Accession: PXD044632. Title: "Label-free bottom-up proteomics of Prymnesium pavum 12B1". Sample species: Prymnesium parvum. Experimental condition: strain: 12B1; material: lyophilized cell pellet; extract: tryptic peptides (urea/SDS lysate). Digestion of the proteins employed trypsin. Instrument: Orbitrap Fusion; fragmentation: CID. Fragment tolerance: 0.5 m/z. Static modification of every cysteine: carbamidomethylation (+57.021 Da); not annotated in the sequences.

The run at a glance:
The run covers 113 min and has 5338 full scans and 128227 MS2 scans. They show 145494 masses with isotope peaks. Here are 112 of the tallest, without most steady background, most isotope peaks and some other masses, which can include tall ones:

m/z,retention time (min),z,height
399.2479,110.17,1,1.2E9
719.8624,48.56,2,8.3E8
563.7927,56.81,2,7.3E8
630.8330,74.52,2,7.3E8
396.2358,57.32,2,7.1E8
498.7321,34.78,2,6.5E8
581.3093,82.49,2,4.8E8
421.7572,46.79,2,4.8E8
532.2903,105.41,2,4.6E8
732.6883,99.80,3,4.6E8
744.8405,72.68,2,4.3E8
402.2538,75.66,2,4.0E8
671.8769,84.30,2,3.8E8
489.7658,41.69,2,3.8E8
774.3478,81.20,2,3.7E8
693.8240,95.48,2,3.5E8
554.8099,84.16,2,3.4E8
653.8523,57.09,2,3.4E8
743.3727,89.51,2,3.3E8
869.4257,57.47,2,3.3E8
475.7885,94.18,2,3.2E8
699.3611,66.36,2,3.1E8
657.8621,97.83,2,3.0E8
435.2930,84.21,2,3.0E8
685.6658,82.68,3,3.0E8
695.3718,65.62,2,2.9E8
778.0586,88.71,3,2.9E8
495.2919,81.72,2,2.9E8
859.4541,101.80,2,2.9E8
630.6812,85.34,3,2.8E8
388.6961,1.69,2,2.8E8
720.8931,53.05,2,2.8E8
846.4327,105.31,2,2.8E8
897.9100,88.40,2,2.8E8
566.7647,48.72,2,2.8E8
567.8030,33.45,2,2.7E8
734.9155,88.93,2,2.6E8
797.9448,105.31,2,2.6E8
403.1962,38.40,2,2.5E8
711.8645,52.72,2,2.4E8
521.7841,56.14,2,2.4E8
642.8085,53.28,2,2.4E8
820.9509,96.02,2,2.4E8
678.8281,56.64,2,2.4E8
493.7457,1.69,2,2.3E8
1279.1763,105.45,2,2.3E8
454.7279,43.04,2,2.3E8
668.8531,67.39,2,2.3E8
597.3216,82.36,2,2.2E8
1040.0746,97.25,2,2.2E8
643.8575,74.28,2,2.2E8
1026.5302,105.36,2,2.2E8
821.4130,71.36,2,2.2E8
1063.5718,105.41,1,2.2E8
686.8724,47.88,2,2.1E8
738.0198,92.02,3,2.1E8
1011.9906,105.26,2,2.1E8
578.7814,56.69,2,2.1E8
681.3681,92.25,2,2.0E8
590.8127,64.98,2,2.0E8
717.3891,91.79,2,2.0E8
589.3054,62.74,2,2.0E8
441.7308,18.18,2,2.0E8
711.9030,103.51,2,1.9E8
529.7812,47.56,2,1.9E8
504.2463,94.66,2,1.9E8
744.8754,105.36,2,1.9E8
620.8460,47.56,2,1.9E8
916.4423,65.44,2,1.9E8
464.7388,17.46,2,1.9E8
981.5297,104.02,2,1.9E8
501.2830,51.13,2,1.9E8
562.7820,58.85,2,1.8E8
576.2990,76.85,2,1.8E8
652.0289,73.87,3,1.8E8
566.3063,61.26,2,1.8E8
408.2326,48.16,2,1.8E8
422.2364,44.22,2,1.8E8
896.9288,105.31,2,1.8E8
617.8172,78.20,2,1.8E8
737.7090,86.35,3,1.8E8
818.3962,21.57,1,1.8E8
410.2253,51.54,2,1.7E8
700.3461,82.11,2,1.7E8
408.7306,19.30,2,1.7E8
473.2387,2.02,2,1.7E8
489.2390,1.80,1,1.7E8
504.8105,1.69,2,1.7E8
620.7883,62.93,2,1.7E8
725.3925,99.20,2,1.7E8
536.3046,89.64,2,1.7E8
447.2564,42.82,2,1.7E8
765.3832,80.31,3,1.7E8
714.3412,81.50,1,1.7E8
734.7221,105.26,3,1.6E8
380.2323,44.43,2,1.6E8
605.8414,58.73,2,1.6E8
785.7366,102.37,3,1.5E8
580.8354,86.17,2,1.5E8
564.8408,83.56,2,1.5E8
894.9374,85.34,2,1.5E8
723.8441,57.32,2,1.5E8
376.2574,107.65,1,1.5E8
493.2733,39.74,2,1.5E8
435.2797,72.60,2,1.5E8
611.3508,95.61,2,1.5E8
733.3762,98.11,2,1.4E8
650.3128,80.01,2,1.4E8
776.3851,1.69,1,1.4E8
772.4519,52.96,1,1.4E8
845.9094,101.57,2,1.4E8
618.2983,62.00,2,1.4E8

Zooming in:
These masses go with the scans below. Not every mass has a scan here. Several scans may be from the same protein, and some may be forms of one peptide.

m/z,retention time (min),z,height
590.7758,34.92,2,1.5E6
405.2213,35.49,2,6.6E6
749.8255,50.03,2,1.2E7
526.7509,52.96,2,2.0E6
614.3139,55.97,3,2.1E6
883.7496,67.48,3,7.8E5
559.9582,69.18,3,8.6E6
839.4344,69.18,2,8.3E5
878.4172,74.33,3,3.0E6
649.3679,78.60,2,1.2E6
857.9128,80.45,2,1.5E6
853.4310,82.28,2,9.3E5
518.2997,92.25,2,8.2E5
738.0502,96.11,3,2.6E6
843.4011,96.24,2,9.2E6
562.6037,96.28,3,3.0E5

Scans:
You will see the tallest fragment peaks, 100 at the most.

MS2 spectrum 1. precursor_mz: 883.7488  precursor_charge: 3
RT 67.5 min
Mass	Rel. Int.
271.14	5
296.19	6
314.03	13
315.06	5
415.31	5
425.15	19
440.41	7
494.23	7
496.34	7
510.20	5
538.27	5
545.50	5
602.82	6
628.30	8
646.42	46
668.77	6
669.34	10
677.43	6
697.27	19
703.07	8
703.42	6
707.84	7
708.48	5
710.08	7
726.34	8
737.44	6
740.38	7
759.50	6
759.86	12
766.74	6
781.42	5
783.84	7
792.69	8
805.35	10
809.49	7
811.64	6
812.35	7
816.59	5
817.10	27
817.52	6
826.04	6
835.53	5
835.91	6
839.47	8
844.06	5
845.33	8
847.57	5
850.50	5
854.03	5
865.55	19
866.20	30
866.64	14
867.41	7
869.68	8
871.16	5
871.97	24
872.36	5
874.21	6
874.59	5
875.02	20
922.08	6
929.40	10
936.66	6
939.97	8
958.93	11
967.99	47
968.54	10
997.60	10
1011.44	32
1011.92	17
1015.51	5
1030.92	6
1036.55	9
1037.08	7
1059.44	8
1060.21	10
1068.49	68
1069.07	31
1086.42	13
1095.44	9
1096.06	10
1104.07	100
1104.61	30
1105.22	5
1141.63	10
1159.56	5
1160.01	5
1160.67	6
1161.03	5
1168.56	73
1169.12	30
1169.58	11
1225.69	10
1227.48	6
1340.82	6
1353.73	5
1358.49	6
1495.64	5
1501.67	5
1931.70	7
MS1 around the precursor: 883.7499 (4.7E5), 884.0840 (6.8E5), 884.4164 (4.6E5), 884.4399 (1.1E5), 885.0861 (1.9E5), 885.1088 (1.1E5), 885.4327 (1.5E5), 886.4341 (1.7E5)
Possible peptides: {"EAIEANSGTCVLLSPTTNRPM(ox)DEK": "90%"}
Marked peaks: b3-H2O = 296.19, b3 = 314.03, b4-H2O = 425.15, y4 = 538.27, y10²⁺ = 602.82, b6 = 628.30, y11²⁺ = 646.42, b7-H2O = 697.27, y12²⁺ = 703.07, y13²⁺ = 759.86, y22³⁺ = 817.10, y17-H2O²⁺ = 958.93, y17²⁺ = 967.99, y18²⁺ = 1011.44, b10-H2O = 1015.51, y19²⁺ = 1068.49, y20-H2O²⁺ or y20-NH3²⁺ = 1095.44, y20²⁺ = 1104.07, y21²⁺ = 1168.56

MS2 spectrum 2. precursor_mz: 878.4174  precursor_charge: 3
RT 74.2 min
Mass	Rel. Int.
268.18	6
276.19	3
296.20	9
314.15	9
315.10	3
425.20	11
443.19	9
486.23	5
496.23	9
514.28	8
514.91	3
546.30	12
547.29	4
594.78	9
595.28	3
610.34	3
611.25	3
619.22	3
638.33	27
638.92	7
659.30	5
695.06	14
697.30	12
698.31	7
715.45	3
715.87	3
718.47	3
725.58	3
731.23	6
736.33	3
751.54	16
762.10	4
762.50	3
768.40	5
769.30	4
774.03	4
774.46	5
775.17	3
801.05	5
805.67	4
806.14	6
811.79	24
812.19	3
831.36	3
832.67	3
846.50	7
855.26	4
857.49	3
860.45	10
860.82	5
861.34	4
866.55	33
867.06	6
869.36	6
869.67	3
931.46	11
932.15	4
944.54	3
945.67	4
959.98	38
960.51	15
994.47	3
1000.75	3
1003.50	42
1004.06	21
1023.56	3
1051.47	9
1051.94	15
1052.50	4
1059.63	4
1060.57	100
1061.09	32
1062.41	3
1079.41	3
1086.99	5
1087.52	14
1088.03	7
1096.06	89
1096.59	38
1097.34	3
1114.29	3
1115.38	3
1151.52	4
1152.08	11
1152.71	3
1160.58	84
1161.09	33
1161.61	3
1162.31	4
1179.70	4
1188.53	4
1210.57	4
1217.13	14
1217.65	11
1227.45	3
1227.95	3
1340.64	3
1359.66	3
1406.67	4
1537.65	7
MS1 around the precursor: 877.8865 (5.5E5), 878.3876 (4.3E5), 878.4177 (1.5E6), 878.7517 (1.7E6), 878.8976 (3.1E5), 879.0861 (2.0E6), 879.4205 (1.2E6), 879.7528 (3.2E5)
Relative to scan 1, the neutral mass is about 15.99 Da lighter. Recurring here: scan 1's b3. Shifted by that mass, divided by the ion's charge: that scan's y10²⁺ to 594.78, y11²⁺ to 638.33, y12²⁺ to 695.06, y13²⁺ to 751.54, y17²⁺ to 959.98.
Possible peptides: {"EAIEANSGTCVLLSPTTNRPMDEK": "99%"}
Marked peaks: y2 = 276.19, b3-H2O = 296.20, b3 = 314.15, b4-H2O = 425.20, b4 = 443.19, b5-H2O or y8²⁺ = 496.23, b5 = 514.28, y9²⁺ = 546.30, y10²⁺ = 594.78, b6-H2O = 610.34, y5 = 619.22, y11²⁺ = 638.33, y12²⁺ = 695.06, b7-H2O = 697.30, b7 = 715.45, y13²⁺ = 751.54, y14²⁺ = 801.05, y22³⁺ = 811.79, y16²⁺ = 931.46, y17²⁺ = 959.98, y18²⁺ = 1003.50, y19-H2O²⁺ = 1051.47, y19²⁺ = 1060.57, y20²⁺ = 1096.06, y21²⁺ = 1160.58, b22²⁺ = 1179.70, y10 = 1188.53, y22²⁺ = 1217.13

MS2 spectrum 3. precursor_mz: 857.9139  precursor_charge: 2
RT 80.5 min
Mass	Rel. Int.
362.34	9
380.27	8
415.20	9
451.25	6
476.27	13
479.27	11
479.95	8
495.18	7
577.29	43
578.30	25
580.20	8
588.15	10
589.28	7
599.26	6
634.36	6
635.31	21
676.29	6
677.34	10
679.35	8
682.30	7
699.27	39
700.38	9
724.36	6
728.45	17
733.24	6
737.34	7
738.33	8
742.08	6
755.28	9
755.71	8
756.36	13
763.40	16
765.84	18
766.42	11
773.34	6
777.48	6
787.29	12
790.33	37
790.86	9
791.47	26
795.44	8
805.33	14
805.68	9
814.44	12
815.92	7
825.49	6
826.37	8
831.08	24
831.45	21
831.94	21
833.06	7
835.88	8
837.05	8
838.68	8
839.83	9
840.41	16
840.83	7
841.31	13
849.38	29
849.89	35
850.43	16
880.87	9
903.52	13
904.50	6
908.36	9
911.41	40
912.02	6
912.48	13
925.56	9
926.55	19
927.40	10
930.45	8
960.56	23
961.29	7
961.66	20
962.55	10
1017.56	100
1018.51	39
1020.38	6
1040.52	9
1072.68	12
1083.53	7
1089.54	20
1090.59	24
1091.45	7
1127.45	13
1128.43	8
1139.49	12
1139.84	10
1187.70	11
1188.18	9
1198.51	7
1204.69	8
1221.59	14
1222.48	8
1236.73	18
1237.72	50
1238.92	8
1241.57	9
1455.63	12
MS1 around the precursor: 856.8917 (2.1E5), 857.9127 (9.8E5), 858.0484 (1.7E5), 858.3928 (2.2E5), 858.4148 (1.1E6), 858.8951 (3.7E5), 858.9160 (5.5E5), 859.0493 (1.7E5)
Possible peptides: {"YSEVFEGINVTNNTK": "99%"}
Marked peaks: y3 = 362.34, b3 = 380.27, a4 = 451.25, y4 = 476.27, b4 = 479.27, y5 = 577.29, y6 = 676.29, b6-H2O = 737.34, b6-NH3 = 738.33, b6 = 755.28, y7-NH3 = 773.34, y7 = 790.33, p-NH3²⁺ = 849.89, y8 = 903.52, y8 isotope = 904.50, b8 = 925.56, y9 = 960.56, y10 = 1089.54, b11-H2O = 1221.59, b11-H2O isotope = 1222.48, y11 = 1236.73

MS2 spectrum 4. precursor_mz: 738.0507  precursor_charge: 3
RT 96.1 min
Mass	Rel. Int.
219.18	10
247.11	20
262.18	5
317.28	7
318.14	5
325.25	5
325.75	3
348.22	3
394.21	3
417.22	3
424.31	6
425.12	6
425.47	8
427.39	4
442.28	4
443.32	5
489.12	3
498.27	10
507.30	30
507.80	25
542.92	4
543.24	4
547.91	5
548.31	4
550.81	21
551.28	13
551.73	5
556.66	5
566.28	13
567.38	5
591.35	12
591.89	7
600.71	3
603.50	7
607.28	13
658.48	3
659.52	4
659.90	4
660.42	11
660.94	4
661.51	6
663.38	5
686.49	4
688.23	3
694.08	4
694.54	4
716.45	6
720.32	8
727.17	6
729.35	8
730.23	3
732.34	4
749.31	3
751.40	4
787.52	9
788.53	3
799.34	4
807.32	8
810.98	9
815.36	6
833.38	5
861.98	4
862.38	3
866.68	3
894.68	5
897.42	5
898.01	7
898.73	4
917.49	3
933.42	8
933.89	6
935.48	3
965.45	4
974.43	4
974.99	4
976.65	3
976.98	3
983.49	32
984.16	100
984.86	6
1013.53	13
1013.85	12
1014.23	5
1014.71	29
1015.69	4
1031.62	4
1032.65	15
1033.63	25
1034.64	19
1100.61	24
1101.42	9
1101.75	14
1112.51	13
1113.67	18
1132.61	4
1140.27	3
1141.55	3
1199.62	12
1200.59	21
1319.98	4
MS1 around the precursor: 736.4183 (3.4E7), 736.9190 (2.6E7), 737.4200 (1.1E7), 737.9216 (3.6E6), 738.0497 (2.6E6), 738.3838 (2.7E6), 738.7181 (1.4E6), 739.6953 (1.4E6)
Possible peptides: {"FVTAENTHLVSPEAIDLLDK": "99%"}
Marked peaks: a2 = 219.18, b2 = 247.11, y2 = 262.18, b3 = 348.22, b9²⁺ or y9²⁺ = 507.30, b5 = 548.31, y10²⁺ = 550.81, b11-H2O²⁺ or y11-H2O²⁺ = 591.35, y6 = 716.45, y7 = 787.52, y7 isotope = 788.53, y18²⁺ = 983.49, y9 or b9 = 1013.53, y10 = 1100.61, y10 isotope = 1101.42, b10 = 1112.51, y11 or b11 = 1199.62

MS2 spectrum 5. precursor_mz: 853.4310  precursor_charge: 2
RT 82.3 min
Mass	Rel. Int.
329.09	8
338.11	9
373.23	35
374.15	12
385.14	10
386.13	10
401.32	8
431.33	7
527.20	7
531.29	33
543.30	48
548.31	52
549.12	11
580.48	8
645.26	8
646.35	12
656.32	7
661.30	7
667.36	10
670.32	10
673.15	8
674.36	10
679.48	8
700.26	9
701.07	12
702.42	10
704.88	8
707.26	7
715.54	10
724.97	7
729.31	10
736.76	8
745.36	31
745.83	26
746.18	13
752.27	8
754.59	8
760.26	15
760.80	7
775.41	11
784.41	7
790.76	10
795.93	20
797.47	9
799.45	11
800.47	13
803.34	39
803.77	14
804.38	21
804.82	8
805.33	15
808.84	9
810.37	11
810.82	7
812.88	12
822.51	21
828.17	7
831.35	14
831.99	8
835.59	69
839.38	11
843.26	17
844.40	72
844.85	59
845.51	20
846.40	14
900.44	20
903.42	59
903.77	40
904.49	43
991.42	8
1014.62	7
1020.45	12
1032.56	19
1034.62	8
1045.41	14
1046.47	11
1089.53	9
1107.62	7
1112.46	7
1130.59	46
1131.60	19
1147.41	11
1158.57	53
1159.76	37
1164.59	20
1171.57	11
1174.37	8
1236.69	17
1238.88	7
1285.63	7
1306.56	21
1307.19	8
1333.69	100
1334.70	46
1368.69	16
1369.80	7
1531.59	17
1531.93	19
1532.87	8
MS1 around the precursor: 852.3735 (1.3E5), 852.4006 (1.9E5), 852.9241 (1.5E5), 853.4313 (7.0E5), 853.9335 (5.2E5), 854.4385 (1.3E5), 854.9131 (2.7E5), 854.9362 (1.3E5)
Possible peptides: {"(fo)-STRPGFEGGQIPLYR": "85%"}
Marked peaks: y2 = 338.11, b3 = 373.23, b3 isotope = 374.15, b5 = 527.20, y4-NH3 = 531.29, y4 = 548.31, y4 isotope = 549.12, a6 = 646.35, b6-H2O = 656.32, y5 = 661.30, y12²⁺ = 667.36, b6 = 674.36, y13²⁺ = 745.36, a7 = 775.41, y14²⁺ = 795.93, b7 = 803.34, b8-NH3 = 843.26, p-H2O²⁺ = 844.40, b9-NH3 = 900.44, y8 = 903.42, y9-H2O = 1014.62, y9 = 1032.56, b10 = 1045.41, b10 isotope = 1046.47, b11 = 1158.57, b11 isotope = 1159.76, y11 = 1236.69, y12 = 1333.69, y12 isotope = 1334.70, b13 = 1368.69, b13 isotope = 1369.80

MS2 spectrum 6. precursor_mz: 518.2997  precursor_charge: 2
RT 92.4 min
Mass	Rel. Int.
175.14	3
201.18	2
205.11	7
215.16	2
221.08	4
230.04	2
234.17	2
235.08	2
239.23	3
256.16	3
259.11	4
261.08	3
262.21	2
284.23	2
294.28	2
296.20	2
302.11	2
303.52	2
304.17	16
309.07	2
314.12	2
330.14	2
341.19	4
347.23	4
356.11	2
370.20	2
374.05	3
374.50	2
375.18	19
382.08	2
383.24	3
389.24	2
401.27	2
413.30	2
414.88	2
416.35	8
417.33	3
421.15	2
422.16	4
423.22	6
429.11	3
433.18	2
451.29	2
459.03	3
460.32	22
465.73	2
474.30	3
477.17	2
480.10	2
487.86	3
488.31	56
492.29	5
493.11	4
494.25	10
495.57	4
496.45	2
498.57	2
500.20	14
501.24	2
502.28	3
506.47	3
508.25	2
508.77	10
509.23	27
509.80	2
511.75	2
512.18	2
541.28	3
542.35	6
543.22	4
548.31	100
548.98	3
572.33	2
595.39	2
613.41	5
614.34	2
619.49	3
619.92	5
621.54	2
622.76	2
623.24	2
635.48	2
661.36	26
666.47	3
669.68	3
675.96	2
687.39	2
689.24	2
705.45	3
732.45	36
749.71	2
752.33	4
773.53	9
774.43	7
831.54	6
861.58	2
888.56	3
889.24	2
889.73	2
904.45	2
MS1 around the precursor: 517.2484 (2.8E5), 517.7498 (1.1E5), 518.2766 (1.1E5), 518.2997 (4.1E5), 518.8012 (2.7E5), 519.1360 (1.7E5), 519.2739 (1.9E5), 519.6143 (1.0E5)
Possible peptides: {"FGVALPLYR": "99%"}
Marked peaks: y1 = 175.14, b2 = 205.11, b3 = 304.17, a4 = 347.23, b4 = 375.18, y7²⁺ = 416.35, a5 = 460.32, b5 = 488.31, p-H2O²⁺ = 509.23, y4 = 548.31, y5 = 661.36, y6 = 732.45, y7 = 831.54, b8 = 861.58, y8 = 888.56

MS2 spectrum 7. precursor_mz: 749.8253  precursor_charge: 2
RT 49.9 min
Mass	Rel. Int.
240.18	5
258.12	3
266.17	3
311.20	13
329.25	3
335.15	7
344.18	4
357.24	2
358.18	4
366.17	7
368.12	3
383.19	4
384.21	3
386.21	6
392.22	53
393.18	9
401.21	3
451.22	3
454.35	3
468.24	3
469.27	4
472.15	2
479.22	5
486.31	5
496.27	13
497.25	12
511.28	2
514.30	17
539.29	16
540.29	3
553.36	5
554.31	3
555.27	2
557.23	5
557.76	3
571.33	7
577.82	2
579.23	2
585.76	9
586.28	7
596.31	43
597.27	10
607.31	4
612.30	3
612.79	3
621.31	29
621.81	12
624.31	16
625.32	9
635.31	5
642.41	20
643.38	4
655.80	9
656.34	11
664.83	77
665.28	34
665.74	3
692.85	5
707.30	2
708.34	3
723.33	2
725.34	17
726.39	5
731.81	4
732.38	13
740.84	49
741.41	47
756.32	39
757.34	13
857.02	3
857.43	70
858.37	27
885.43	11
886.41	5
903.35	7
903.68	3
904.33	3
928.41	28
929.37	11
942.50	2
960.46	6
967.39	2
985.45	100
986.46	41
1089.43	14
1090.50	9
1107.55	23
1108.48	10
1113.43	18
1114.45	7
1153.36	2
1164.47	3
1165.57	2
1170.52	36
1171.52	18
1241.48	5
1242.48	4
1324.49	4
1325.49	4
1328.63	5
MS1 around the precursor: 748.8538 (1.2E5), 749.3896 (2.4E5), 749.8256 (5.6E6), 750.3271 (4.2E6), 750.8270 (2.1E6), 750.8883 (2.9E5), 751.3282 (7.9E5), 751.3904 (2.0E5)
Possible peptides: {"GISAGQGATCGFGCR": "99%"}
Marked peaks: b3-H2O = 240.18, b3 = 258.12, b4-H2O = 311.20, b4 = 329.25, y2 = 335.15, a5 = 358.18, b5 = 386.21, y3 = 392.22, y3 isotope = 393.18, a6 = 486.31, b6-H2O = 496.27, b6 = 514.30, y4 = 539.29, y4 isotope = 540.29, b7-H2O = 553.36, y10²⁺ = 557.23, b7 = 571.33, y5-NH3 = 579.23, y11²⁺ = 585.76, y5 = 596.31, y5 isotope = 597.27, y12²⁺ = 621.31, b8-H2O = 624.31, b8 = 642.41, b8 isotope = 643.38, y13-H2O²⁺ = 655.80, y13²⁺ = 664.83, b9-H2O = 725.34, p-H2O²⁺ = 740.84, y6 = 756.32, y6 isotope = 757.34, y7 = 857.43, y7 isotope = 858.37, b10-H2O = 885.43, b10 = 903.35, y8 = 928.41, y8 isotope = 929.37, b11-H2O = 942.50, b11 = 960.46, y9-H2O = 967.39, y9 = 985.45, y9 isotope = 986.46, b12-H2O = 1089.43, b12 = 1107.55, b12 isotope = 1108.48, y10 = 1113.43, y10 isotope = 1114.45, b13 = 1164.47, b13 isotope = 1165.57, y11 = 1170.52, y11 isotope = 1171.52, y12 = 1241.48, y12 isotope = 1242.48, b14 = 1324.49, b14 isotope = 1325.49, y13 = 1328.63

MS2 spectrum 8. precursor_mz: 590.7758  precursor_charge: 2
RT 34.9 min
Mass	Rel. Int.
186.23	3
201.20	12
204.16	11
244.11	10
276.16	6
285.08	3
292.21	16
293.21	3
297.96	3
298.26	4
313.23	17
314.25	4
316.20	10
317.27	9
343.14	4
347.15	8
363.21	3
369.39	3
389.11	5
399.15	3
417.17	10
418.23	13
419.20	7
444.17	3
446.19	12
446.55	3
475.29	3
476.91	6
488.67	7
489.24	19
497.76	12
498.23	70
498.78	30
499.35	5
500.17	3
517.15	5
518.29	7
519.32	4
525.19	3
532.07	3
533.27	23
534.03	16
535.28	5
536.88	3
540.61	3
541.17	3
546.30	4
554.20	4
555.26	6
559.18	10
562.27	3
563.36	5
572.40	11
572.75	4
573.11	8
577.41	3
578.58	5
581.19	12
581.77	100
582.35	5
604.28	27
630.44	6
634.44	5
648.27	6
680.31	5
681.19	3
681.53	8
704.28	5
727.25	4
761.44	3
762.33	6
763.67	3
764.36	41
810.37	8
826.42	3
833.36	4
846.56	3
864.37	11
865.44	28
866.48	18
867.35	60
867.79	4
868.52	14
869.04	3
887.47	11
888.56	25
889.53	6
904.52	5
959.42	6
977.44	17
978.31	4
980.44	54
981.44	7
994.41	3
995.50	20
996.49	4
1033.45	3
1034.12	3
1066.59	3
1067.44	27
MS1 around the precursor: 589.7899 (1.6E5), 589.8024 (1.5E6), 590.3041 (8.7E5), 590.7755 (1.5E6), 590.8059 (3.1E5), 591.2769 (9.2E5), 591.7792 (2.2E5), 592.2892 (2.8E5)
Possible peptides: {"LSDTCASEIGK": "99%"}
Marked peaks: b2 = 201.20, y2 = 204.16, b3 = 316.20, y3 = 317.27, a4 = 389.11, b4-H2O = 399.15, b4 = 417.17, y4 = 446.19, y5 = 533.27, b5-H2O = 559.18, p-H2O²⁺ = 581.77, y6 = 604.28, b6 = 648.27, y7 = 764.36, b8 = 864.37, y8 = 865.44, y8 isotope = 866.48, b9-H2O = 959.42, b9 = 977.44, b9 isotope = 978.31, y9 = 980.44, y9 isotope = 981.44, y10 = 1067.44

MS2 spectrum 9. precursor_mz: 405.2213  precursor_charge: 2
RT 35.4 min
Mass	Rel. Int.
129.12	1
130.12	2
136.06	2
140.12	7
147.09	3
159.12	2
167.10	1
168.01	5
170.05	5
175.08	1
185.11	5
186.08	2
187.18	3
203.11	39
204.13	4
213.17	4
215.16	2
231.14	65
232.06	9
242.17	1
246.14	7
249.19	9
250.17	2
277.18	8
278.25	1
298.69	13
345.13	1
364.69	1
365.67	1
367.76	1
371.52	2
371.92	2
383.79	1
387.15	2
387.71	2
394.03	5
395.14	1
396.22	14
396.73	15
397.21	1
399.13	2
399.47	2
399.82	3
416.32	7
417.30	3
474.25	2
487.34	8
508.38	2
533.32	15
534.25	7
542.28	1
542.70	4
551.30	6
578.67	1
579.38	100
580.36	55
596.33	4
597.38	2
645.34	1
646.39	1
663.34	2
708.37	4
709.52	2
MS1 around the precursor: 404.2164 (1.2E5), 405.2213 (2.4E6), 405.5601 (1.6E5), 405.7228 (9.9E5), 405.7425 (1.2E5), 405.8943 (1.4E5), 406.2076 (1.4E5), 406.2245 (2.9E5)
Possible peptides: {"TEYGIVK": "75%"}
Marked peaks: Imm-Y = 136.06, y1 = 147.09, a2 = 203.11, b2-H2O = 213.17, b2 = 231.14, y2 = 246.14, b3 = 394.03, b3 isotope = 395.14, p-H2O²⁺ = 396.22, y4 = 416.32, y4 isotope = 417.30, y5 = 579.38, y6 = 708.37

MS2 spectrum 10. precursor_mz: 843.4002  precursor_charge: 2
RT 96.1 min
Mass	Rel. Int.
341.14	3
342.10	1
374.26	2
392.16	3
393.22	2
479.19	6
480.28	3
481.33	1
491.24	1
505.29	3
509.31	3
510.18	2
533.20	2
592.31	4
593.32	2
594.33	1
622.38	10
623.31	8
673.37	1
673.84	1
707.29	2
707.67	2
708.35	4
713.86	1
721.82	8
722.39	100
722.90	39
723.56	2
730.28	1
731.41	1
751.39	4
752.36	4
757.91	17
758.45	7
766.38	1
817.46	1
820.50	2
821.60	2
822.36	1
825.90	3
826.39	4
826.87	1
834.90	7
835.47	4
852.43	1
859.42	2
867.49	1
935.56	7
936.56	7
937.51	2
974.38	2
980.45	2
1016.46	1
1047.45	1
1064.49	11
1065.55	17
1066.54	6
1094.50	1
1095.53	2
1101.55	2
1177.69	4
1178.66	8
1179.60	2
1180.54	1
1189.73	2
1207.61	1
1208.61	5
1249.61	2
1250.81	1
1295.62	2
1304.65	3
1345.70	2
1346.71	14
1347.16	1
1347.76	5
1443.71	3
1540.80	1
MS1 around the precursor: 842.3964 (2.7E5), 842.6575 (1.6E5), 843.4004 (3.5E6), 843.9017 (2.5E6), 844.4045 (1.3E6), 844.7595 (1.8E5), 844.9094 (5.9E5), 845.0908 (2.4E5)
Possible peptides: {"GDAPPALEDLDLSNMK": "99%"}
Marked peaks: b4 = 341.14, y3 = 392.16, y4 = 479.19, y4 isotope = 480.28, b6 = 509.31, y5 = 592.31, b7 = 622.38, y6 = 707.29, y13²⁺ = 721.82, b8 = 751.39, y7 = 820.50, y8 = 935.56, y9 = 1064.49, b11 = 1094.50, y10 = 1177.69, b12 = 1207.61, y12 = 1345.70

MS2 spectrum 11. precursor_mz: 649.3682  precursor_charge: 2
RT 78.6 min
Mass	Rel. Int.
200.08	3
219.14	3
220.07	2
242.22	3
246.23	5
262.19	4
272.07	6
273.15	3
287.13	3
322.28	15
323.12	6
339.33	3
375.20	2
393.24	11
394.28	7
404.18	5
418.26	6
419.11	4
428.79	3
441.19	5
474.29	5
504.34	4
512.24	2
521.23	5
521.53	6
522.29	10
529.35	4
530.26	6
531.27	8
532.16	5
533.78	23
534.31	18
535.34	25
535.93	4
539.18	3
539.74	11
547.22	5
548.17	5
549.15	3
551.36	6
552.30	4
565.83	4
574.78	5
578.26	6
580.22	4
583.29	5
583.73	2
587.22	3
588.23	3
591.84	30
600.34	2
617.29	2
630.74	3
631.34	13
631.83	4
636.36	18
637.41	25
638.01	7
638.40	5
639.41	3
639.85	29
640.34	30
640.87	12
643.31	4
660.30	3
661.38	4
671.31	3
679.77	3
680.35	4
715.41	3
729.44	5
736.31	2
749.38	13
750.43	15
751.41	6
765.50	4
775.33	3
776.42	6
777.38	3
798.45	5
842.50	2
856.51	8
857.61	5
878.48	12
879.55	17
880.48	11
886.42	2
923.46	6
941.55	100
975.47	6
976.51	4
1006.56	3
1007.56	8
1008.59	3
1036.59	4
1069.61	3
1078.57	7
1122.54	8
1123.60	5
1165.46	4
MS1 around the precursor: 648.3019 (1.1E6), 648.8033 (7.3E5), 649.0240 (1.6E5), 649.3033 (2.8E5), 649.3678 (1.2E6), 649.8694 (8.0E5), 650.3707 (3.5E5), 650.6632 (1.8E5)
Possible peptides: unknown

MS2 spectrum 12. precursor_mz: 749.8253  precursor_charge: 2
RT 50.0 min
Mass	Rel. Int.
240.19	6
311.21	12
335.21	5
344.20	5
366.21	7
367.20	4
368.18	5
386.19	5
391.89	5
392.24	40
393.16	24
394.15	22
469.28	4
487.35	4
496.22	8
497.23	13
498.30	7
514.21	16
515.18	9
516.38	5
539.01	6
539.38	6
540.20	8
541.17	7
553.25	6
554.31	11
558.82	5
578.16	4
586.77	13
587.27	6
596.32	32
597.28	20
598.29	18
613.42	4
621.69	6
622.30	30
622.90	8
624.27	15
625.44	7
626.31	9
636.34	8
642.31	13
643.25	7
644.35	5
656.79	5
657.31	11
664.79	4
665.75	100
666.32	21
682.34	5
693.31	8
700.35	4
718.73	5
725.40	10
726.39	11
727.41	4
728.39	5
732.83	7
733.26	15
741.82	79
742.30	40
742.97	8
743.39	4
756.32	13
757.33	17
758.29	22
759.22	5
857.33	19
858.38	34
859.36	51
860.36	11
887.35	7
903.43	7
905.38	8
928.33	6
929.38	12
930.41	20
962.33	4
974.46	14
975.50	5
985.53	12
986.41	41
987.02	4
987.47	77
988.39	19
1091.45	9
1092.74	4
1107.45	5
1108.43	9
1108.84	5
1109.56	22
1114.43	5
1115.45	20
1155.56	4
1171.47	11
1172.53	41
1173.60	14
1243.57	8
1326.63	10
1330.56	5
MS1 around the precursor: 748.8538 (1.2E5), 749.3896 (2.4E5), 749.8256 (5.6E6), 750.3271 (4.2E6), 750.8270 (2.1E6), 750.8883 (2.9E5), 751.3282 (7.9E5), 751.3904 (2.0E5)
Same precursor as scan 7 and at about the same time. The peaks in common include scan 7's y3, y4, y5, y6, y7, y8, y9 and y13²⁺.
Possible peptides: {"GISAGQGATCGFGCR": "99%"}
Marked peaks: b3-H2O = 240.19, b4-H2O = 311.21, y2 = 335.21, b5-H2O = 368.18, b5 = 386.19, y3 = 392.24, b6-H2O = 496.22, b6-NH3 = 497.23, b6 = 514.21, y4 = 539.38, b7-H2O = 553.25, b7-NH3 = 554.31, y5 = 596.32, b8-H2O = 624.27, b8 = 642.31, b8 isotope = 643.25, y13²⁺ = 664.79, b9-H2O = 725.40, b9-NH3 = 726.39, b9-NH3 isotope = 727.41, y6 = 756.32, y7 = 857.33, b10 = 903.43, y8 = 928.33, y9 = 985.53, b12 = 1107.45

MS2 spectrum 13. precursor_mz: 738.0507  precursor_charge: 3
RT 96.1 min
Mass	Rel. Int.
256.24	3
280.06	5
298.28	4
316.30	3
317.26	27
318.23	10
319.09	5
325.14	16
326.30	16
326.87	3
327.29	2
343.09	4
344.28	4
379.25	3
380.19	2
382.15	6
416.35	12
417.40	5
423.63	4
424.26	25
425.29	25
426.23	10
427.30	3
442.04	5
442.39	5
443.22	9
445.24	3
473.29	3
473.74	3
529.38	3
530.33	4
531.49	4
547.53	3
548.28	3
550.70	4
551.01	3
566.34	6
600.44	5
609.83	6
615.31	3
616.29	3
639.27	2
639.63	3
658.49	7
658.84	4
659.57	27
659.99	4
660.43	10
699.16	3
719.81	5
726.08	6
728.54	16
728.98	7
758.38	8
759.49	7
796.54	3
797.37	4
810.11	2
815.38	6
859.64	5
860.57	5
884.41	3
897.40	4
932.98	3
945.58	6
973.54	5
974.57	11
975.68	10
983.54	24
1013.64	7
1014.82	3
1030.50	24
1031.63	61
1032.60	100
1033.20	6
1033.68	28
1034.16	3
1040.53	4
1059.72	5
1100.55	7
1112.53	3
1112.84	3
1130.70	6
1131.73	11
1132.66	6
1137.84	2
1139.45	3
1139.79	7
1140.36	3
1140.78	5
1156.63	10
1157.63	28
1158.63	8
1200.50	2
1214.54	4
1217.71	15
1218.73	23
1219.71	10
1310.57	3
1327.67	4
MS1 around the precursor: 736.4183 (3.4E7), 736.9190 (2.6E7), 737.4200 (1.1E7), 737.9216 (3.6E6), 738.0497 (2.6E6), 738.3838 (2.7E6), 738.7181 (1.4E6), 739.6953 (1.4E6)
Same precursor as scan 4 and at about the same time. Recurring here: that scan's b5, b10, y10 and y18²⁺.
Possible peptides: {"FVTAENTHLVSPEAIDLLDK": "90%"}
Marked peaks: b5 = 548.28, y18-H2O²⁺ = 974.57, y18²⁺ = 983.54, y19²⁺ = 1032.60, y10 = 1100.55, b10 = 1112.53

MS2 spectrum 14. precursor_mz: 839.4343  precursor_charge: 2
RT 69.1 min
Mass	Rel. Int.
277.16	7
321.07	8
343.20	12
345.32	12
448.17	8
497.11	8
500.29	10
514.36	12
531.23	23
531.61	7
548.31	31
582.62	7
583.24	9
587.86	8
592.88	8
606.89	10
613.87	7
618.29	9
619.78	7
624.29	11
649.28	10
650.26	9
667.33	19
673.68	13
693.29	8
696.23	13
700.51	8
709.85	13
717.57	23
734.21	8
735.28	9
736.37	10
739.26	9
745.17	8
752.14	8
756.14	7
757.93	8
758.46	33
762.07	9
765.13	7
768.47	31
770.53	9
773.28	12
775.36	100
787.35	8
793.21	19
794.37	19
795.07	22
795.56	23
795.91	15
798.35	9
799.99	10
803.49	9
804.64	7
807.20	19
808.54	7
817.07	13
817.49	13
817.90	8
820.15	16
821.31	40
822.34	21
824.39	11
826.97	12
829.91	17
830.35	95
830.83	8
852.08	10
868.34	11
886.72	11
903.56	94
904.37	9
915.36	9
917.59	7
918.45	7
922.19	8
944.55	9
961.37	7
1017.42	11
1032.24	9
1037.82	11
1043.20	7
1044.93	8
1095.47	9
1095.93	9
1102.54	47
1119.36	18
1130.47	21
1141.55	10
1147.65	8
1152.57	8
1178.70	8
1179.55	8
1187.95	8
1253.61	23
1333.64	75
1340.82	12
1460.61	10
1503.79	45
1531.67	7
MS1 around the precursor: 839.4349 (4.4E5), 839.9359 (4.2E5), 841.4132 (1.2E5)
Compared with scan 5, this peptide measures about 27.99 Da lighter. The peaks in common include scan 5's y4, y8, y12 and y12²⁺. Shifted by that mass: that scan's b3 to 345.32, b7 to 775.36, b10 to 1017.42, b11 to 1130.47, b13 to 1340.82.
Possible peptides: {"STRPGFEGGQIPLYR": "99%"}
Marked peaks: b3 = 345.32, y4 = 548.31, a6 = 618.29, y12²⁺ = 667.33, b7 = 775.36, p-H2O²⁺ = 830.35, y8 = 903.56, y8 isotope = 904.37, b10 = 1017.42, a11 = 1102.54, b11 = 1130.47, y12 = 1333.64, b13 = 1340.82, b14 = 1503.79

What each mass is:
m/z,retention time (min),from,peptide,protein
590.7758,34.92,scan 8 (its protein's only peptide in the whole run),LSDTCASEIGK,Uncharacterized protein (A0AB34J6F5) (rests on one peptide)
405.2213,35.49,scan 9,TEYGIVK (uncertain),"Large ribosomal subunit protein uL15/eL18 domain-containing protein (A0AB34J2S0), if the peptide is right"
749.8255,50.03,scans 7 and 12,GISAGQGATCGFGCR,Large ribosomal subunit protein uL15/eL18 domain-containing protein (A0AB34J2S0)
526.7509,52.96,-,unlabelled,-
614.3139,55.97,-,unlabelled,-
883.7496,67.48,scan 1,EAIEANSGTCVLLSPTTNRPM(ox)DEK,Large ribosomal subunit protein uL15/eL18 domain-containing protein (A0AB34J2S0)
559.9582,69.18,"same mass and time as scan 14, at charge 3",STRPGFEGGQIPLYR,Large ribosomal subunit protein uL15/eL18 domain-containing protein (A0AB34J2S0)
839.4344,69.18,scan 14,STRPGFEGGQIPLYR,Large ribosomal subunit protein uL15/eL18 domain-containing protein (A0AB34J2S0)
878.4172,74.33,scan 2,EAIEANSGTCVLLSPTTNRPMDEK,Large ribosomal subunit protein uL15/eL18 domain-containing protein (A0AB34J2S0)
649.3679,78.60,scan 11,unlabelled,-
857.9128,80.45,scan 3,YSEVFEGINVTNNTK,non-specific serine/threonine protein kinase (A0AB34ISJ3)
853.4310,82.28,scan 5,(fo)-STRPGFEGGQIPLYR,Large ribosomal subunit protein uL15/eL18 domain-containing protein (A0AB34J2S0)
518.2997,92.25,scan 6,FGVALPLYR,Acyltransferase (A0AB34IM79)
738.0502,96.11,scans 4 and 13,FVTAENTHLVSPEAIDLLDK,non-specific serine/threonine protein kinase (A0AB34ISJ3)
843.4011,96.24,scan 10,GDAPPALEDLDLSNMK,Large ribosomal subunit protein uL15/eL18 domain-containing protein (A0AB34J2S0)
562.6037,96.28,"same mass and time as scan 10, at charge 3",GDAPPALEDLDLSNMK,Large ribosomal subunit protein uL15/eL18 domain-containing protein (A0AB34J2S0)

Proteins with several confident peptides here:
- Scans 1, 2, 5, 7, 10, 12 and 14: 4 peptides of Large ribosomal subunit protein uL15/eL18 domain-containing protein (AB1Y20_007127, A0AB34J2S0). These scans cover residues 47-62, 77-91, 100-114 and 196-219 of its 228 residues. Scan 9 may belong here too.
- Scans 3, 4 and 13: 2 peptides of non-specific serine/threonine protein kinase (AB1Y20_010835, A0AB34ISJ3). These scans cover residues 44-58 and 278-297 of its 347 residues.